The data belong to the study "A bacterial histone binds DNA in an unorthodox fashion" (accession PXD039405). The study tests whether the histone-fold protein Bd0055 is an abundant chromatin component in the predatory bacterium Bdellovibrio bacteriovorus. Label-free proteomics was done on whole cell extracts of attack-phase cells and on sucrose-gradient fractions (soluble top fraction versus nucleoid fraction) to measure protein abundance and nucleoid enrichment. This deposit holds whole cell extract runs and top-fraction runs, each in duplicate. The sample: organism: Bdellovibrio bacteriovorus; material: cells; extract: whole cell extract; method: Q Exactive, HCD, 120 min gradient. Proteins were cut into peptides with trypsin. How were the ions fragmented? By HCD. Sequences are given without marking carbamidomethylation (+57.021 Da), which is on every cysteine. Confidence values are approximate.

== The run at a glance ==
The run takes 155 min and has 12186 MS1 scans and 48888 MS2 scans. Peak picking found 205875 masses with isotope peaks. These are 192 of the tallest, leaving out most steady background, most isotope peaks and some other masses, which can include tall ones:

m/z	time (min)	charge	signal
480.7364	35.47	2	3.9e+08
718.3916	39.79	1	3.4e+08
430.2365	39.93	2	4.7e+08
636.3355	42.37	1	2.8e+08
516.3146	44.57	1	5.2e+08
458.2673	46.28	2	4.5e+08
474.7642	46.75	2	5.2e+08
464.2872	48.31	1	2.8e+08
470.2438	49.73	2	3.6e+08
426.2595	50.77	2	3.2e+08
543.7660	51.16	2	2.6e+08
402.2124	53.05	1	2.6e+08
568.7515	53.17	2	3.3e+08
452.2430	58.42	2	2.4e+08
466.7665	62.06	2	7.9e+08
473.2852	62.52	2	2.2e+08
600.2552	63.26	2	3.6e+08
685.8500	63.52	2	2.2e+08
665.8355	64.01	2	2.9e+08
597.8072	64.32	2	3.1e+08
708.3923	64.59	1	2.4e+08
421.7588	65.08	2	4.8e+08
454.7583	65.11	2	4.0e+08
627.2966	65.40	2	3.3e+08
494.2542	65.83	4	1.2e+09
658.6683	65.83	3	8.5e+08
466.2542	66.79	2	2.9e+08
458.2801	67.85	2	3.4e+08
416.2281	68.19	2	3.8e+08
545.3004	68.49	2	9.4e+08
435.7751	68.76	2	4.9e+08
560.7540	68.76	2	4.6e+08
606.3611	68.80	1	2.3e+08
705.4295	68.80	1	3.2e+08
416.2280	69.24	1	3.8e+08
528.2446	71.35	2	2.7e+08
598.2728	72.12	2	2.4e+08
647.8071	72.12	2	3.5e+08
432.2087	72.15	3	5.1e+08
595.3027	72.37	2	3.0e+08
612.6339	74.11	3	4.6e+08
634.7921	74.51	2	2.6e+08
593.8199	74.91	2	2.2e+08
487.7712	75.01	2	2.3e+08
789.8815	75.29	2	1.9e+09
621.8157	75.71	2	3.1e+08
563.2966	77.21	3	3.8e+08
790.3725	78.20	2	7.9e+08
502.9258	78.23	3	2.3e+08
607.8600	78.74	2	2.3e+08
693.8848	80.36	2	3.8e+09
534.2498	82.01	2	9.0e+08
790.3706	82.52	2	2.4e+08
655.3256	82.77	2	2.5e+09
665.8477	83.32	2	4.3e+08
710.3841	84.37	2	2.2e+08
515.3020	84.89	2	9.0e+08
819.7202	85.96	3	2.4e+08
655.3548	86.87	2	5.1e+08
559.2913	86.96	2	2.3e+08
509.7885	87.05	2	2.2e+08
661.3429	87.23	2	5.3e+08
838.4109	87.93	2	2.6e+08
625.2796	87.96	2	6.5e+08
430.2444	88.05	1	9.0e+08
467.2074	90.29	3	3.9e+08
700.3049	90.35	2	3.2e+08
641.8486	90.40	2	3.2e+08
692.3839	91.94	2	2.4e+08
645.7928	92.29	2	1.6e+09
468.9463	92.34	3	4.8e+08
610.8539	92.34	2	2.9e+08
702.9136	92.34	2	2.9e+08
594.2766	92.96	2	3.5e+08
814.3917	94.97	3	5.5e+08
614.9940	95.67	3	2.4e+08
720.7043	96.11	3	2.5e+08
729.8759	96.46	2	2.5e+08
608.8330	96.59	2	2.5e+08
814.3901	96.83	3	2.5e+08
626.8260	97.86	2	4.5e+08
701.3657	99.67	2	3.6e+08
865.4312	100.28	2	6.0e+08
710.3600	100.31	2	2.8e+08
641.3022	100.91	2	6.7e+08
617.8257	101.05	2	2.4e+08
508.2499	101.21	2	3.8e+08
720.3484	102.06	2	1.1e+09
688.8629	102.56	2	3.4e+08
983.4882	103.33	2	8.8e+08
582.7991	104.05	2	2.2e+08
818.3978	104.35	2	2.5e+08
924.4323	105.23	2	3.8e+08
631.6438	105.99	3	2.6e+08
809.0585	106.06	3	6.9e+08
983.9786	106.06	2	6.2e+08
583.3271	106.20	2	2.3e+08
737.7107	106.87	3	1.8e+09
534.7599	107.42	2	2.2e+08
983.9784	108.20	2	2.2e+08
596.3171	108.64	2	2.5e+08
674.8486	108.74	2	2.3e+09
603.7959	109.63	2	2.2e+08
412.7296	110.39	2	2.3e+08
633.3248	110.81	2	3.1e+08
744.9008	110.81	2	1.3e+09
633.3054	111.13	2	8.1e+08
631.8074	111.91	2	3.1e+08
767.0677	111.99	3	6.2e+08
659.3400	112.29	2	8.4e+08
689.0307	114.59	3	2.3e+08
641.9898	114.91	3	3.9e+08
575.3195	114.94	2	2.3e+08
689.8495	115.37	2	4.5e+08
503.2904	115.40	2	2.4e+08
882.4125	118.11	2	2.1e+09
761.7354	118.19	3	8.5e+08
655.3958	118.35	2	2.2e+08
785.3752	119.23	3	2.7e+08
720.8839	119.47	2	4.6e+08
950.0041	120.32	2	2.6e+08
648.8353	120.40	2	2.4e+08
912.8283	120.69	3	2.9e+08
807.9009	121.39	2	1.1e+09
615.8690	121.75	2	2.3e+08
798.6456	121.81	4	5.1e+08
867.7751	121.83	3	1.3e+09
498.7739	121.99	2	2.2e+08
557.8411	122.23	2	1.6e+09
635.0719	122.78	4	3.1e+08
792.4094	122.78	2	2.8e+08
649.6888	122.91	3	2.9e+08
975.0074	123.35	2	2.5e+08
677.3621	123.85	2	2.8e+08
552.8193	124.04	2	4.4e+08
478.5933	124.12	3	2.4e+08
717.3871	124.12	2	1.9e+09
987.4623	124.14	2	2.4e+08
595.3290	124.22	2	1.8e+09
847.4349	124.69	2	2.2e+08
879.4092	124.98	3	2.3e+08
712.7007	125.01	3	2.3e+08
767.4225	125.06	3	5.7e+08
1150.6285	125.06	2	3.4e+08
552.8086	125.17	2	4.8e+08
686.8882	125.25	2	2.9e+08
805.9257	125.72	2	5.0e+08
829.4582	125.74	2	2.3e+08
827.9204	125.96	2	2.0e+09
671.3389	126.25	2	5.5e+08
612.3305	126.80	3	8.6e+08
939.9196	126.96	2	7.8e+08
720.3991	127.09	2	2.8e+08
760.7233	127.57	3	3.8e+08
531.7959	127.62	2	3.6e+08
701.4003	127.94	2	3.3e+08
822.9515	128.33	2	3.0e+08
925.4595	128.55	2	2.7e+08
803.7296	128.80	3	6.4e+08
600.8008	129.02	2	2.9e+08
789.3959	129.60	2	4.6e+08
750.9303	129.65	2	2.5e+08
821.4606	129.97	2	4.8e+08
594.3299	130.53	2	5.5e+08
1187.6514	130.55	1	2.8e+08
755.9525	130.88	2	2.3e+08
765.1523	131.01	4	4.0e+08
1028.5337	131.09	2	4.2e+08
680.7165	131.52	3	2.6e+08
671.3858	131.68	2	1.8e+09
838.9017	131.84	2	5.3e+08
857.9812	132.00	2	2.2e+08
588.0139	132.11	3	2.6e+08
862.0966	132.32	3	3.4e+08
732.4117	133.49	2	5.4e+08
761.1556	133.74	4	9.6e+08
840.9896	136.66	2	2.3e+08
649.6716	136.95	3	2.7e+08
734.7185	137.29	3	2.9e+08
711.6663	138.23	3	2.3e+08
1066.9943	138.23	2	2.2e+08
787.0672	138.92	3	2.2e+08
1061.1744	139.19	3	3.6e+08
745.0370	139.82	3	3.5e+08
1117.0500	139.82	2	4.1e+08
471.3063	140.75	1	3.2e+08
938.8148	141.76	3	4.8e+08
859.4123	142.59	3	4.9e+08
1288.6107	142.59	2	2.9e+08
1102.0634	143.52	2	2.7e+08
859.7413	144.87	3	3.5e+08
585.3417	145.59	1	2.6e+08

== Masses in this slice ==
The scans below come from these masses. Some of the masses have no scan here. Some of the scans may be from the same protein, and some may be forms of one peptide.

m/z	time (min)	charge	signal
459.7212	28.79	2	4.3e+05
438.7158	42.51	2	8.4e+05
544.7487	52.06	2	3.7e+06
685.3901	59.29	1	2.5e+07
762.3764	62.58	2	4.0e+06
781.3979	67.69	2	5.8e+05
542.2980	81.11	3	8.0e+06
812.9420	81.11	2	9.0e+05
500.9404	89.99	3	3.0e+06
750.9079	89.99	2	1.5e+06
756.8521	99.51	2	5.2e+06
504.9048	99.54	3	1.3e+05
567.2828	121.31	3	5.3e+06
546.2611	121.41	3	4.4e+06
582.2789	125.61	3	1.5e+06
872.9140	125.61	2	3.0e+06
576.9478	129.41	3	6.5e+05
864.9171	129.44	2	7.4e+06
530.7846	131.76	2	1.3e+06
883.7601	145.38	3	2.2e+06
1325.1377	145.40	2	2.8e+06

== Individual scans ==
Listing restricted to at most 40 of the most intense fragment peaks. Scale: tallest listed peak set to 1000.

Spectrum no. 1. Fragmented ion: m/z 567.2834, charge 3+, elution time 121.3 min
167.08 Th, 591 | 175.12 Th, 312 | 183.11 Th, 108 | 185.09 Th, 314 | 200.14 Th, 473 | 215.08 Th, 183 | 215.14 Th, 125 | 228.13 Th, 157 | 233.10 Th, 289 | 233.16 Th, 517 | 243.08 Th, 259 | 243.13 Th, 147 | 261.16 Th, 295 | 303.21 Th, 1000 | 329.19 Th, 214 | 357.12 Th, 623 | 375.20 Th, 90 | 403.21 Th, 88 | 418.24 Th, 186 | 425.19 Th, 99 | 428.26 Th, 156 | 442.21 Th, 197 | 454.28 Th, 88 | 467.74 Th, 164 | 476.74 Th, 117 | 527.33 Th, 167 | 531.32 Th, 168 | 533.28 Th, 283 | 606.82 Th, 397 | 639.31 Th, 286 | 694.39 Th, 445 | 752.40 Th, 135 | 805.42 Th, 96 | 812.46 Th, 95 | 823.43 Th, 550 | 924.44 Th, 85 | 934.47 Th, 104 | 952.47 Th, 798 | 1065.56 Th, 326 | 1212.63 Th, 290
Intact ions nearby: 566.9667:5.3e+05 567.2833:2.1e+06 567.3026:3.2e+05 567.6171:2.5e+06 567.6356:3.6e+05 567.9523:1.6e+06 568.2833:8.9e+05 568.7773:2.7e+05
Matched peaks: 175.12 is y1+, 200.14 is int. NI-CO, 215.14 is int. LE-CO, 228.13 is int. NI, 233.10 is a2+, 233.16 is int. IF-CO, 243.08 is b2-H2O+, 243.13 is int. LE, 261.16 is int. IF, 303.21 is y2+, 357.12 is b3-H2O+, 375.20 is int. NIF, 403.21 is y6-H2O++, 418.24 is y3+, 467.74 is y7-H2O++, 476.74 is y7++, 531.32 is y4+, 533.28 is y8++, 606.82 is y9++, 694.39 is y5+, 805.42 is y6-H2O+, 823.43 is y6+, 934.47 is y7-H2O+, 952.47 is y7+, 1065.56 is y8+, 1212.63 is y9+
Shortlist:
* EMNIFLEEYIDKR 99%
Source protein: Adventurous gliding motility protein U (agmU, Q6MMZ1)

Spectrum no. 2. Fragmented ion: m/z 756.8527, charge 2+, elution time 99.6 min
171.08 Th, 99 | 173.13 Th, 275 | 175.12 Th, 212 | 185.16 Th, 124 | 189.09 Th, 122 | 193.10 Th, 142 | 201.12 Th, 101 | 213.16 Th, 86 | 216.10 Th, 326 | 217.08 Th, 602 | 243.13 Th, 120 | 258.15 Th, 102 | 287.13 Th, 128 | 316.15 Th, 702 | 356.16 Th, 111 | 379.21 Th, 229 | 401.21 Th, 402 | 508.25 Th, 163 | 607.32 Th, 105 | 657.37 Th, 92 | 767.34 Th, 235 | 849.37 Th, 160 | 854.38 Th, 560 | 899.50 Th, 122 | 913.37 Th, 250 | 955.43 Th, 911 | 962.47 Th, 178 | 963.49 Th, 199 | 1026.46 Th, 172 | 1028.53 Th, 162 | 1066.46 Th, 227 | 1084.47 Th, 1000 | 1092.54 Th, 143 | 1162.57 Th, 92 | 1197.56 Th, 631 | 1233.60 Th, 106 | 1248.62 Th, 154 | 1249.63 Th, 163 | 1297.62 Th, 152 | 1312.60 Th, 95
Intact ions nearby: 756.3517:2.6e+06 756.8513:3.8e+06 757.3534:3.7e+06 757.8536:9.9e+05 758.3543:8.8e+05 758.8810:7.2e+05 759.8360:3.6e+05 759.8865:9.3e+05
Matched peaks: 175.12 is y1+, 185.16 is int. VL-CO, 189.09 is a2+, 213.16 is int. VL, 217.08 is b2+, 243.13 is int. LE, 316.15 is b3+, 379.21 is y3+, 508.25 is y4+, 607.32 is y5+, 767.34 is y6+, 854.38 is y7+, 955.43 is y8+, 1066.46 is y9-H2O+, 1084.47 is y9+, 1197.56 is y10+
Shortlist:
* TDVLETSCVEGFR 99%
Source protein: Adventurous gliding motility protein U (agmU, Q6MMZ1)

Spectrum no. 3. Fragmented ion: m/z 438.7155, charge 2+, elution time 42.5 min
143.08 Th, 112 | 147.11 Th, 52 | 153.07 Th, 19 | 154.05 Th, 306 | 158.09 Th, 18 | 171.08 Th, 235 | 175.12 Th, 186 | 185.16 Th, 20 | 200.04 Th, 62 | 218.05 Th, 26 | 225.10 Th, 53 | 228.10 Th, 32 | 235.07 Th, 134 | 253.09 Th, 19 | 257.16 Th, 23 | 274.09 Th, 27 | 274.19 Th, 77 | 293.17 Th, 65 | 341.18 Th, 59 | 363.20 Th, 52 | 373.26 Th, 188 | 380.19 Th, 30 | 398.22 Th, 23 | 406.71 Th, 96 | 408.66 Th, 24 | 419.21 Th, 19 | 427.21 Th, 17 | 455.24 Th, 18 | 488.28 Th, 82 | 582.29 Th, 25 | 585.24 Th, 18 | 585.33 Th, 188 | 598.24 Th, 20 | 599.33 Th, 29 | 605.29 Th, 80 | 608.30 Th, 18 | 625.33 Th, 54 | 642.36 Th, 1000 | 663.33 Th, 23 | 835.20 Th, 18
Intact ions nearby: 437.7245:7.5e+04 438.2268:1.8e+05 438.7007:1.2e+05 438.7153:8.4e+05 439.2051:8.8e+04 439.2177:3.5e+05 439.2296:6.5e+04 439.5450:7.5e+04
Matched peaks: 158.09 is y1-NH3+, 171.08 is b2-CH4SO+, 175.12 is y1+, 228.10 is b3-CH4SO+, 235.07 is b2+, 257.16 is y2-NH3+, 274.09 is b3-H2O+, 274.19 is y2+, 293.17 is y5++, 373.26 is y3+, 406.71 is p-CH4SO++, 488.28 is y4+, 585.24 is b6-H2O+, 585.33 is y5+, 625.33 is y6-NH3+, 642.36 is y6+
Shortlist:
* SM[+15.9949]GPDVVR 99%
Source protein: Adventurous gliding motility protein U (agmU, Q6MMZ1)

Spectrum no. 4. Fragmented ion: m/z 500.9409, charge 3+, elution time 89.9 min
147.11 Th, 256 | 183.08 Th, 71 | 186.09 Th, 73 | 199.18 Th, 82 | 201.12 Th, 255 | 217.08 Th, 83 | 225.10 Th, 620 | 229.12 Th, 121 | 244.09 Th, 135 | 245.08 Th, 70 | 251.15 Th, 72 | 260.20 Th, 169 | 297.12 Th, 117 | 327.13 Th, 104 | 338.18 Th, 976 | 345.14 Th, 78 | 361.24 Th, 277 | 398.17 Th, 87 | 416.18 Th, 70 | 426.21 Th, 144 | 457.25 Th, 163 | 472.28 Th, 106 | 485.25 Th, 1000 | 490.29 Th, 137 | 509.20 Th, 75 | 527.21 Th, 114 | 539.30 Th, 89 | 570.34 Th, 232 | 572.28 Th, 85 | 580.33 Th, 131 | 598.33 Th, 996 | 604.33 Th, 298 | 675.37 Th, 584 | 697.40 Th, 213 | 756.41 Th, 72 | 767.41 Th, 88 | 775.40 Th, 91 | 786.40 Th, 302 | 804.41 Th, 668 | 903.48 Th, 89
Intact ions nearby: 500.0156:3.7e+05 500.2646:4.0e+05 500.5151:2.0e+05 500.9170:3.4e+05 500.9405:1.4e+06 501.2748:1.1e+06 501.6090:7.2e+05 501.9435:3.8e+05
Matched peaks: 147.11 is y1+, 186.09 is int. AN, 225.10 is b2+, 244.09 is int. NE, 251.15 is int. HL, 260.20 is y2+, 327.13 is int. NET-H2O, 338.18 is b3+, 345.14 is int. NET, 361.24 is y3+, 416.18 is int. ANET, 457.25 is a4+, 472.28 is y4-H2O+, 485.25 is b4+, 490.29 is y4+, 570.34 is a5+, 580.33 is b5-H2O+, 598.33 is b5+, 604.33 is y5+, 675.37 is y6+, 697.40 is b6+, 786.40 is y7-H2O+, 804.41 is y7+, 903.48 is y8+
Shortlist:
* SHLFLVEANETLK 99%
Source protein: Adventurous gliding motility protein U (agmU, Q6MMZ1)

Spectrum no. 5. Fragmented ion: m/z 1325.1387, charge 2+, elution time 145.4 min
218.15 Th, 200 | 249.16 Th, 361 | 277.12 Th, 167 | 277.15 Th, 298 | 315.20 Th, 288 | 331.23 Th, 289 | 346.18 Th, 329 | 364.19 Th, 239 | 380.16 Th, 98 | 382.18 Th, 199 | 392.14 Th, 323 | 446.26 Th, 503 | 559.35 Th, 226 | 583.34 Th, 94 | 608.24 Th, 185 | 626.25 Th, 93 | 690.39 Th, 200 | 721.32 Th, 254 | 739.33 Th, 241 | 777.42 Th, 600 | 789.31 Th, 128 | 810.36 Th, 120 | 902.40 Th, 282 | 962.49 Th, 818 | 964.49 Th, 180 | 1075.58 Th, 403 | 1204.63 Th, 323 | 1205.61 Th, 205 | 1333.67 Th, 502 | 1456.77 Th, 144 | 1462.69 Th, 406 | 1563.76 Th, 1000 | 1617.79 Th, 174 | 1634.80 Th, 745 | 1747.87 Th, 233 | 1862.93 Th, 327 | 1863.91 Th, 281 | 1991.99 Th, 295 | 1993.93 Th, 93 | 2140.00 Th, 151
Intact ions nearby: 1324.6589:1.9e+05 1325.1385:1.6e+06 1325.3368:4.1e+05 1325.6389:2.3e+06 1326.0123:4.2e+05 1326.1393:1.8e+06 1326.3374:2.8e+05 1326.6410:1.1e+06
Matched peaks: 218.15 is y2+, 249.16 is a2+, 277.12 is int. FE, 277.15 is b2+, 331.23 is y3+, 346.18 is b3-H2O+, 364.19 is b3+, 382.18 is int. SFF, 392.14 is int. FED, 446.26 is y4+, 559.35 is y5+, 690.39 is y6+, 777.42 is y7+, 902.40 is b7+, 962.49 is y9+, 1075.58 is y10+, 1204.63 is y11+, 1333.67 is y12+, 1462.69 is y13+, 1563.76 is y14+, 1617.79 is y15-NH3+, 1634.80 is y15+, 1747.87 is y16+, 1862.93 is y17+
Shortlist:
* LYSFFEDLATEEELGQSMIDLAK 99%
Source protein: Adventurous gliding motility protein U (agmU, Q6MMZ1)

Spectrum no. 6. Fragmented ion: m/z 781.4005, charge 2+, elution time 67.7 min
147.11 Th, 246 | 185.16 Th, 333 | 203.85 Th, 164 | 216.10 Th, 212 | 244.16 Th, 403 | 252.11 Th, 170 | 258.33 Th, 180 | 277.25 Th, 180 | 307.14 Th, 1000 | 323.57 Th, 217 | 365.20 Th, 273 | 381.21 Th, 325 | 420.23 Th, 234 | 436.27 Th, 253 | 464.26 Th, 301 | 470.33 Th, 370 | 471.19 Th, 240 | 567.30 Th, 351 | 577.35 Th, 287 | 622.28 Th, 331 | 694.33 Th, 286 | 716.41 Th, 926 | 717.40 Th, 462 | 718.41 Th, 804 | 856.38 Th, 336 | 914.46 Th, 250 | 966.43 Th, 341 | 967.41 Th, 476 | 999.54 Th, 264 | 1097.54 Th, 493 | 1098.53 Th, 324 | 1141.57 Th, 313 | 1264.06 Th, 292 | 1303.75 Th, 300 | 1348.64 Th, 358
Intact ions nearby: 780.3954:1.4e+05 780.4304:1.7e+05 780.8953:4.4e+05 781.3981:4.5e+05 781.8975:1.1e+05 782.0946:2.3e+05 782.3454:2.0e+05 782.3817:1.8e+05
Matched peaks: 147.11 is y1+, 185.16 is a2+, 252.11 is int. NH, 307.14 is y2+, 365.20 is int. INH, 420.23 is y3+, 436.27 is a4+, 464.26 is b4+, 577.35 is b5+, 622.28 is y5+, 856.38 is y7+, 966.43 is y8-H2O+, 967.41 is y8-NH3+, 1097.54 is y9+, 1141.57 is b10+, 1348.64 is y11+
Shortlist:
* VINHLQYASDLCK at M+1 99%
Source protein: Adventurous gliding motility protein U (agmU, Q6MMZ1)

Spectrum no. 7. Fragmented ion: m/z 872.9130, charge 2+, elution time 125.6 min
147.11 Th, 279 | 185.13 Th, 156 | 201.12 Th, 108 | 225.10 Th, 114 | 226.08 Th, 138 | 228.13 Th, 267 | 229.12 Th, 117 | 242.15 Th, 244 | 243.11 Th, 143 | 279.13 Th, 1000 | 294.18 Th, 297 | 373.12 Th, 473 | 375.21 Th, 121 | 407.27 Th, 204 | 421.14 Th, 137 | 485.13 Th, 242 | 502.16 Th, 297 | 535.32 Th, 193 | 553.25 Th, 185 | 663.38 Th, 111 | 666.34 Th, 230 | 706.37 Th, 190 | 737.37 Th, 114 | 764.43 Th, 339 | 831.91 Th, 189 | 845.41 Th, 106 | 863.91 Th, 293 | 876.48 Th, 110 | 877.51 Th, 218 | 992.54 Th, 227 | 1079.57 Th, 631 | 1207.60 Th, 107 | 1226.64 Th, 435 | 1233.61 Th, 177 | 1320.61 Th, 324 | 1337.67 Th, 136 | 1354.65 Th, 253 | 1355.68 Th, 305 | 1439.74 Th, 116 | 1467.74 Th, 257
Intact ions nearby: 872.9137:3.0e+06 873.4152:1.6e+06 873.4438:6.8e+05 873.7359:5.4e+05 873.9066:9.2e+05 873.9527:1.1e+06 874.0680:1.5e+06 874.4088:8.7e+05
Matched peaks: 147.11 is y1+, 201.12 is int. DL-CO, 225.10 is b2-H2O+, 226.08 is b2-NH3+, 229.12 is int. DL, 242.15 is int. QL, 243.11 is b2+, 294.18 is y2+, 373.12 is b3-NH3+, 407.27 is y3+, 502.16 is b4-NH3+, 535.32 is y4+, 663.38 is y5+, 764.43 is y6+, 863.91 is p-H2O++, 877.51 is y7+, 992.54 is y8+, 1079.57 is y9+, 1226.64 is y10+, 1337.67 is y11-H2O+, 1355.68 is y11+
Shortlist:
* QNM[+15.9949]EFSDLTQQLFK 99%
Source protein: Adventurous gliding motility protein U (agmU, Q6MMZ1)

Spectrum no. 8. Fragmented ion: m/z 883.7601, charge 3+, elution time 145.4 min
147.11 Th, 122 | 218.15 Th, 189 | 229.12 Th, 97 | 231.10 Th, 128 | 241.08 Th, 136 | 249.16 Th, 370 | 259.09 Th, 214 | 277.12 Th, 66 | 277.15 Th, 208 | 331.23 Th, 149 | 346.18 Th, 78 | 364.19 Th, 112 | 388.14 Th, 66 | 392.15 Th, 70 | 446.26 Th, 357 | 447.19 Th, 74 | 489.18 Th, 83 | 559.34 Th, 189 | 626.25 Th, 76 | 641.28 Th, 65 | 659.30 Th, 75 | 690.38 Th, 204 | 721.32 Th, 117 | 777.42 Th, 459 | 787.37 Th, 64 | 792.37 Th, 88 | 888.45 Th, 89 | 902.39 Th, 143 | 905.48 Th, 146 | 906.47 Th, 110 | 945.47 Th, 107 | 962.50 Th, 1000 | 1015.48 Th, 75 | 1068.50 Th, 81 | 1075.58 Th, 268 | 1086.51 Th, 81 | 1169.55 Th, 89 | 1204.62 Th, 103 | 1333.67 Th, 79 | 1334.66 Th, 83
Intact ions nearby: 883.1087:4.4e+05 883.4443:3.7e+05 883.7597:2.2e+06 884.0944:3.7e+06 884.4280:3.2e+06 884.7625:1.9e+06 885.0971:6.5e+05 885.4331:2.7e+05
Same neutral mass as scan 5, in a different charge state and at about the same time. Shared peaks include that scan's y4+, y5+, y6+, y7+, y9+, y10+, y11+ and y12+.
Matched peaks: 147.11 is y1+, 218.15 is y2+, 229.12 is int. DL, 231.10 is int. TE, 241.08 is int. EE-H2O, 249.16 is a2+, 259.09 is int. EE, 277.12 is int. FE, 277.15 is b2+, 331.23 is y3+, 346.18 is b3-H2O+, 364.19 is b3+, 388.14 is int. EEE, 392.15 is int. FED, 446.26 is y4+, 447.19 is int. SMID, 489.18 is int. TEEE, 559.34 is y5+, 690.38 is y6+, 777.42 is y7+, 787.37 is b6+, 888.45 is y8-NH3+, 902.39 is b7+, 905.48 is y8+, 945.47 is y9-NH3+, 962.50 is y9+, 1015.48 is b8+, 1068.50 is b9-H2O+, 1075.58 is y10+, 1086.51 is b9+, 1169.55 is b10-H2O+, 1204.62 is y11+, 1333.67 is y12+
Shortlist:
* LYSFFEDLATEEELGQSMIDLAK 99%
Source protein: Adventurous gliding motility protein U (agmU, Q6MMZ1)

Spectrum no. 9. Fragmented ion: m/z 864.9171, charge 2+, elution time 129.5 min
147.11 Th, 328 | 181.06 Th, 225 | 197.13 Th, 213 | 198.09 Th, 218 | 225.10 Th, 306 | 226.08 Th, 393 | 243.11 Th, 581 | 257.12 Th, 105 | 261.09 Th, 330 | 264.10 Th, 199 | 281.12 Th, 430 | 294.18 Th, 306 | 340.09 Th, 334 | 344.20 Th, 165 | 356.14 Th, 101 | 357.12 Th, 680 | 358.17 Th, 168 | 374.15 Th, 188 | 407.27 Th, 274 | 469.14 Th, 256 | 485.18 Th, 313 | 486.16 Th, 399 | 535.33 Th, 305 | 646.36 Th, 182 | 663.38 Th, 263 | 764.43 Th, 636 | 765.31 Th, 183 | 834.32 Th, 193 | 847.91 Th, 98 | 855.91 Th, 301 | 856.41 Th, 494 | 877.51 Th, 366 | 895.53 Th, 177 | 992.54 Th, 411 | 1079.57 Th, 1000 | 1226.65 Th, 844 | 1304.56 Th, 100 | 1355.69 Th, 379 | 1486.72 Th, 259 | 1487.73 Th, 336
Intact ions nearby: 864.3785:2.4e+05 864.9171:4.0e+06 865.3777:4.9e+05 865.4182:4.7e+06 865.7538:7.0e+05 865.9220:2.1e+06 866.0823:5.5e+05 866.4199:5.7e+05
Relative to scan 7, this peptide measures about 15.99 Da lighter. The peaks in common include that scan's y4+, y5+, y6+, y7+, y8+, y9+, y10+ and y11+.
Matched peaks: 147.11 is y1+, 225.10 is b2-H2O+, 226.08 is b2-NH3+, 243.11 is b2+, 257.12 is int. QQ, 261.09 is int. ME, 294.18 is y2+, 356.14 is b3-H2O+, 357.12 is b3-NH3+, 358.17 is int. TQQ, 374.15 is b3+, 407.27 is y3+, 485.18 is b4-H2O+, 486.16 is b4-NH3+, 535.33 is y4+, 646.36 is y5-NH3+, 663.38 is y5+, 764.43 is y6+, 834.32 is b7-H2O+, 855.91 is p-H2O++, 856.41 is p-NH3++, 877.51 is y7+, 992.54 is y8+, 1079.57 is y9+, 1226.65 is y10+, 1304.56 is b11-H2O+, 1355.69 is y11+, 1486.72 is y12+, 1487.73 is y12+ 13C
Shortlist:
* QNMEFSDLTQQLFK 99%
Source protein: Adventurous gliding motility protein U (agmU, Q6MMZ1)

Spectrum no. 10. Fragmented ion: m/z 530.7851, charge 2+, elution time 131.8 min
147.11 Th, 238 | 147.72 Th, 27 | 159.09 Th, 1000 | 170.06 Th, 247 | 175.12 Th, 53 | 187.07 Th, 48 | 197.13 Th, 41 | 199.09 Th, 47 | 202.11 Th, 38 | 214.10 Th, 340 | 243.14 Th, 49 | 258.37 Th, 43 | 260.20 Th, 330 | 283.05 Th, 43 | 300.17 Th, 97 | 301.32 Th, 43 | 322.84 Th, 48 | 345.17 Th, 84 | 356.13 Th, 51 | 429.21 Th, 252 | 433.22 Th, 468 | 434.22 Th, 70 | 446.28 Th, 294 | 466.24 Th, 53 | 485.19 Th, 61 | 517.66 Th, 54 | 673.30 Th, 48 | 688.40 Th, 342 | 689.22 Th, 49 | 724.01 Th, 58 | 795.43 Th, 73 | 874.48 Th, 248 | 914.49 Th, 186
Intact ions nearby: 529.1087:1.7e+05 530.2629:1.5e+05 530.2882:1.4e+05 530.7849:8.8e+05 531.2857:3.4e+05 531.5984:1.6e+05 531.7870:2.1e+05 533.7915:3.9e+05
Matched peaks: 147.11 is y1+, 159.09 is immonium W, 243.14 is int. EI, 260.20 is y2+, 300.17 is int. IW, 345.17 is a2+, 429.21 is int. WEI, 446.28 is y3+, 688.40 is y5+, 874.48 is y6+
Shortlist:
* WWEIWLK 90%
Source protein: Adventurous gliding motility protein U (agmU, Q6MMZ1)

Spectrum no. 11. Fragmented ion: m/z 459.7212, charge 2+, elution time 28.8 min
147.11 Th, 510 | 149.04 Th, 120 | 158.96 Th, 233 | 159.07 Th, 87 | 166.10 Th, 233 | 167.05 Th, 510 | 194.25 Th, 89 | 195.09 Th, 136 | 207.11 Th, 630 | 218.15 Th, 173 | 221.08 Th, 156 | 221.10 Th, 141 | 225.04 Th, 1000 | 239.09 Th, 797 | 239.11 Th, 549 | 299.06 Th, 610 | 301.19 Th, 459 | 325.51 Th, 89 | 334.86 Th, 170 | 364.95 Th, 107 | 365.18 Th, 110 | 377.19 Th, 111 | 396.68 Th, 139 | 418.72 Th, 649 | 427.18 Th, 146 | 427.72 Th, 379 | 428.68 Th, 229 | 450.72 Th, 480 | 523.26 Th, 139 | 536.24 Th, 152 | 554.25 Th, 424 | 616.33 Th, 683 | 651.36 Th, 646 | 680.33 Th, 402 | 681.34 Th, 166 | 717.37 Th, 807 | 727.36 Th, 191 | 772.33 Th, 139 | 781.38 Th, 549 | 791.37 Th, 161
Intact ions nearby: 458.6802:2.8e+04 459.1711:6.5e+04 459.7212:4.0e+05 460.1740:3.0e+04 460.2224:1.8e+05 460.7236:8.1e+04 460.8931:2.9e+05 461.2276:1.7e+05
Matched peaks: 147.11 is y1+, 218.15 is y2+, 221.10 is b2-H2O+, 239.11 is b2+, 301.19 is y3-CH4SO+, 365.18 is y3+, 427.72 is p-CH4SO++, 450.72 is p-H2O++, 536.24 is b5-H2O+, 554.25 is b5+, 616.33 is y6-CH4SO+, 680.33 is y6+, 717.37 is y7-CH4SO+, 772.33 is b7+, 781.38 is y7+
Shortlist:
* HTSLDM[+15.9949]AK 99%
Source protein: Adventurous gliding motility protein U (agmU, Q6MMZ1)

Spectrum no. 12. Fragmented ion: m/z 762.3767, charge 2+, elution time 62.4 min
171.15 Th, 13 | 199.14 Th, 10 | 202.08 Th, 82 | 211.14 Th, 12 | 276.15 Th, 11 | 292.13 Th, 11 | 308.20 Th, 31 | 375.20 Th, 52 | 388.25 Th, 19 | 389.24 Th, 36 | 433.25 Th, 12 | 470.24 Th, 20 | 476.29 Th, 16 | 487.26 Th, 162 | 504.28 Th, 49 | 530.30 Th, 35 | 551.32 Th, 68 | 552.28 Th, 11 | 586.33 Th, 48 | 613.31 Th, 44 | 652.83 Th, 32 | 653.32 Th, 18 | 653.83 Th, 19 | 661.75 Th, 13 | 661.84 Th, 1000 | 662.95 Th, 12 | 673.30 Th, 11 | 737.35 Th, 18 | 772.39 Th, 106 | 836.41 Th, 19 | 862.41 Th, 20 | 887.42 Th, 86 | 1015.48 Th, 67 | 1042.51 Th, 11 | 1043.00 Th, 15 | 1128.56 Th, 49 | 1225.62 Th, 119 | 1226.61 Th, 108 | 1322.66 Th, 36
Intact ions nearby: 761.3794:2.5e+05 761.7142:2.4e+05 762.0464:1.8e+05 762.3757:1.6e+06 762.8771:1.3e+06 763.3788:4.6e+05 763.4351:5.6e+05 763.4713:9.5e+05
Matched peaks: 202.08 is b2+, 211.14 is int. PL, 308.20 is int. PPL, 470.24 is y4-NH3+, 487.26 is y4+, 586.33 is y5+, 613.31 is y11++, 652.83 is y12-H2O++, 653.32 is y12-NH3++, 653.83 is y12-NH3++ 13C, 661.84 is y12++, 772.39 is y7+, 887.42 is y8+, 1015.48 is y9+, 1128.56 is y10+, 1225.62 is y11+, 1322.66 is y12+
Shortlist:
* SNPPLQDGEVPTNR 99%
Source protein: Adventurous gliding motility protein U (agmU, Q6MMZ1)

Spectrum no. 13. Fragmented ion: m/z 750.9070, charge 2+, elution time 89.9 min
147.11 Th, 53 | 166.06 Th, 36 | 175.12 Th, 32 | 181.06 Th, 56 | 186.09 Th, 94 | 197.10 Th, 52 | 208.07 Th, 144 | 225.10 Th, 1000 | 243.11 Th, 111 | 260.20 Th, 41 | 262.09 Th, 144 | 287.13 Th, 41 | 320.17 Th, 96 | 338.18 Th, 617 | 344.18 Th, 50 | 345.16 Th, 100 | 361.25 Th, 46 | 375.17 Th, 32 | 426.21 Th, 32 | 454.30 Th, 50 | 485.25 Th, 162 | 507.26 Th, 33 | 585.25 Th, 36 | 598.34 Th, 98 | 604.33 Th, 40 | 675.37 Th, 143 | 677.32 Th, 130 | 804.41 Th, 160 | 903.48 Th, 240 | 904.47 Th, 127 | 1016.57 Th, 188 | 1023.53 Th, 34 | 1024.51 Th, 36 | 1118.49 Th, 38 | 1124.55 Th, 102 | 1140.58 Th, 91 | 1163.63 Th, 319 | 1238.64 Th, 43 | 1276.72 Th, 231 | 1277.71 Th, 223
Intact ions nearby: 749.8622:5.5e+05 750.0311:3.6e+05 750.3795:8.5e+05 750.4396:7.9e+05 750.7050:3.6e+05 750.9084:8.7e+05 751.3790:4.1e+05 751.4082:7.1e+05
The same neutral mass as scan 4, at another charge and at about the same time. Shared peaks include scan 4's b5+, y1+, y2+, y3+, y5+, y6+, y7+ and y8+.
Matched peaks: 147.11 is y1+, 186.09 is int. AN, 197.10 is a2+, 225.10 is b2+, 260.20 is y2+, 320.17 is b3-H2O+, 338.18 is b3+, 361.25 is y3+, 485.25 is b4+, 598.34 is b5+, 604.33 is y5+, 675.37 is y6+, 804.41 is y7+, 903.48 is y8+, 1016.57 is y9+, 1140.58 is b10+, 1163.63 is y10+, 1276.72 is y11+
Shortlist:
* SHLFLVEANETLK 99%
Source protein: Adventurous gliding motility protein U (agmU, Q6MMZ1)

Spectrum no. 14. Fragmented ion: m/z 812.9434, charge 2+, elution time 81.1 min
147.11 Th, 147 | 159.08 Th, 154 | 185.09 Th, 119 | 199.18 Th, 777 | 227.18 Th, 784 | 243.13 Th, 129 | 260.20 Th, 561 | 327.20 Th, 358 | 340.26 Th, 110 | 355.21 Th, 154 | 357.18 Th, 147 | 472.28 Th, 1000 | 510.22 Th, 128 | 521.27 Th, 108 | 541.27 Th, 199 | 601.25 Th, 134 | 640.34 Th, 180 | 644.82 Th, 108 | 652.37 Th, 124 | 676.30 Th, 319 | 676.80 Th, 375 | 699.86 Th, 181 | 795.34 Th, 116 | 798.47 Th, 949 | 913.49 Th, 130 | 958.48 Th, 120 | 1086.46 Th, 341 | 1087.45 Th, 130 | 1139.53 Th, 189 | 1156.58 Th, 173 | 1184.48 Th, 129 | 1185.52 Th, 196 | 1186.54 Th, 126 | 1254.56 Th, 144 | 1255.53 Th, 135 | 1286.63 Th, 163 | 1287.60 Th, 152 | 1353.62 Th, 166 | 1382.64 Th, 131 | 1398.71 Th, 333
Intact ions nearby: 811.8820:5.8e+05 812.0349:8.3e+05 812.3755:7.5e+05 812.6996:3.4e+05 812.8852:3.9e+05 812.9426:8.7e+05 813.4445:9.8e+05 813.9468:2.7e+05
Matched peaks: 147.11 is y1+, 199.18 is a2+, 227.18 is b2+, 243.13 is int. LE, 260.20 is y2+, 327.20 is int. PTK, 340.26 is b3+, 357.18 is int. LEN, 472.28 is y4+, 652.37 is int. PTKPDL, 699.86 is y12++, 798.47 is y7+, 913.49 is y8+, 1156.58 is y10+, 1398.71 is y12+
Shortlist:
* LILENEDPTKPDLK 99%
Source protein: Adventurous gliding motility protein U (agmU, Q6MMZ1)

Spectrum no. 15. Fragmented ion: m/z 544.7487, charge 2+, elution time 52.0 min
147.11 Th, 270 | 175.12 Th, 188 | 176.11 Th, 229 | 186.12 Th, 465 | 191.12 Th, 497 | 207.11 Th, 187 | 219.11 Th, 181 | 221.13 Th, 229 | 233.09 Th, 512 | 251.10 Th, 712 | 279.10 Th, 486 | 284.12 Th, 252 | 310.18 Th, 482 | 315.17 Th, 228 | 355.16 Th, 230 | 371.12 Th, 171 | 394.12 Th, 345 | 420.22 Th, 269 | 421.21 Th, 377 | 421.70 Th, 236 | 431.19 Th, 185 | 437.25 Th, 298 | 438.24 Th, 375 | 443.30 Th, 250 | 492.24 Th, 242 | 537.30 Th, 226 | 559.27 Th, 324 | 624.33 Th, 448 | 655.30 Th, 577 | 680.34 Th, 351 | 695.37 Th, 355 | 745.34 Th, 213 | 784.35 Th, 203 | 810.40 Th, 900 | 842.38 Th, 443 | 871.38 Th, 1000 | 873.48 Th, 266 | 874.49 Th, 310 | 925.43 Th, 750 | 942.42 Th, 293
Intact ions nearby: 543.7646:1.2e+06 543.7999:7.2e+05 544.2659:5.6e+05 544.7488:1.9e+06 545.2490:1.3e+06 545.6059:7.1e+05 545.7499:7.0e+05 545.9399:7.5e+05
Matched peaks: 147.11 is y1+, 251.10 is a2+, 279.10 is b2+, 310.18 is y2+, 315.17 is int. SVQ, 394.12 is b3+, 420.22 is y3-H2O+, 421.21 is y3-NH3+, 438.24 is y3+, 537.30 is y4+, 624.33 is y5+, 695.37 is y6+, 810.40 is y7+, 925.43 is y8+
Shortlist:
* YDDASVQYK 99%
Source protein: Adventurous gliding motility protein U (agmU, Q6MMZ1)
Probable co-eluting peptide: HKGDELIPGEPADEK (3+, m/z 545.61): 559.27 is y5+, 680.34 is b6+, 745.34 is y7+, 842.38 is y8+

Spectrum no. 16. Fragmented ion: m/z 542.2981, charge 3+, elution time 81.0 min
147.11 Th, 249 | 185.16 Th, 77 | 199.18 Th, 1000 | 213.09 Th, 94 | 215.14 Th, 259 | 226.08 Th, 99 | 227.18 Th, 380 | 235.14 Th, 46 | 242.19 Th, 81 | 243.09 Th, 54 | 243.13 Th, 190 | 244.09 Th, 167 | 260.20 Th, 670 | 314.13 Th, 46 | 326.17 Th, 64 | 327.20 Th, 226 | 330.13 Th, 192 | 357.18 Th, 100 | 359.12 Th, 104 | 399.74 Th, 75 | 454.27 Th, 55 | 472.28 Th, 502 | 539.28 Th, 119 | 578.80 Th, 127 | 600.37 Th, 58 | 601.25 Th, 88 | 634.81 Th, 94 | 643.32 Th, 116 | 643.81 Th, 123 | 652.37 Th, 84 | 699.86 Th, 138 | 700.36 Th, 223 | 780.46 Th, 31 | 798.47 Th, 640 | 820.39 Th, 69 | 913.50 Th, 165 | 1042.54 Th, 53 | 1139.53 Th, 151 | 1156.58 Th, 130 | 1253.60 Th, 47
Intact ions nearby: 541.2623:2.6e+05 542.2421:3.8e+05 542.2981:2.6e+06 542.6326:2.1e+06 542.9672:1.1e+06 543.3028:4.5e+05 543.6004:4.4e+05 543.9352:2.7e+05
Same neutral mass as scan 14, at another charge and at about the same time. The peaks in common include scan 14's b2+, y1+, y2+, y4+, y7+, y8+, y10+ and y12++.
Matched peaks: 147.11 is y1+, 199.18 is a2+, 213.09 is int. DP, 215.14 is int. LE-CO, 226.08 is int. EN-H2O, 227.18 is b2+, 242.19 is y2-H2O+, 243.13 is int. LE, 244.09 is int. EN, 260.20 is y2+, 314.13 is int. DPT, 326.17 is int. PDL, 327.20 is int. PTK, 357.18 is int. LEN, 359.12 is int. NED, 399.74 is y7++, 454.27 is y4-H2O+, 472.28 is y4+, 539.28 is int. PTKPD, 578.80 is y10++, 600.37 is y5+, 643.32 is y11++, 643.81 is y11++ 13C, 652.37 is int. PTKPDL, 699.86 is y12++, 700.36 is y12++ 13C, 780.46 is y7-H2O+, 798.47 is y7+, 913.50 is y8+, 1042.54 is y9+, 1156.58 is y10+
Shortlist:
* LILENEDPTKPDLK 99%
Source protein: Adventurous gliding motility protein U (agmU, Q6MMZ1)

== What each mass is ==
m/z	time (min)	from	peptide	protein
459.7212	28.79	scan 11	HTSLDM[+15.9949]AK	agmU
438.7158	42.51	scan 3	SM[+15.9949]GPDVVR	agmU
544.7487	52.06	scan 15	YDDASVQYK	agmU
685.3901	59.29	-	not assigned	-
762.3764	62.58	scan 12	SNPPLQDGEVPTNR	agmU
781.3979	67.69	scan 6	VINHLQYASDLCK at M+1	agmU
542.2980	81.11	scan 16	LILENEDPTKPDLK	agmU
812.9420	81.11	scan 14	LILENEDPTKPDLK	agmU
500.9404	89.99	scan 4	SHLFLVEANETLK	agmU
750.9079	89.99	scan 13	SHLFLVEANETLK	agmU
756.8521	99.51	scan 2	TDVLETSCVEGFR	agmU
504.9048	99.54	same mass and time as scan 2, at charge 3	TDVLETSCVEGFR	agmU
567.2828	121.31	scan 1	EMNIFLEEYIDKR	agmU
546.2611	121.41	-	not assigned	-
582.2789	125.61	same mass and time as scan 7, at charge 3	QNM[+15.9949]EFSDLTQQLFK	agmU
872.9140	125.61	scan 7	QNM[+15.9949]EFSDLTQQLFK	agmU
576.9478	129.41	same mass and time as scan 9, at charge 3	QNMEFSDLTQQLFK	agmU
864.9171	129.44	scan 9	QNMEFSDLTQQLFK	agmU
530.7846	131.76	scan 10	WWEIWLK	agmU
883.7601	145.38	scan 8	LYSFFEDLATEEELGQSMIDLAK	agmU
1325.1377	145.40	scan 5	LYSFFEDLATEEELGQSMIDLAK	agmU

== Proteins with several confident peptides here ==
- Scans 1, 2, 3, 4, 5, 6, 7, 8, 9, 10, 11, 12, 13, 14, 15 and 16: 12 peptides of Adventurous gliding motility protein U (agmU, Q6MMZ1). These scans cover residues 246-259, 283-305, 315-348, 353-365, 376-396, 398-404, 407-434 and 449-457 of its 1237 residues.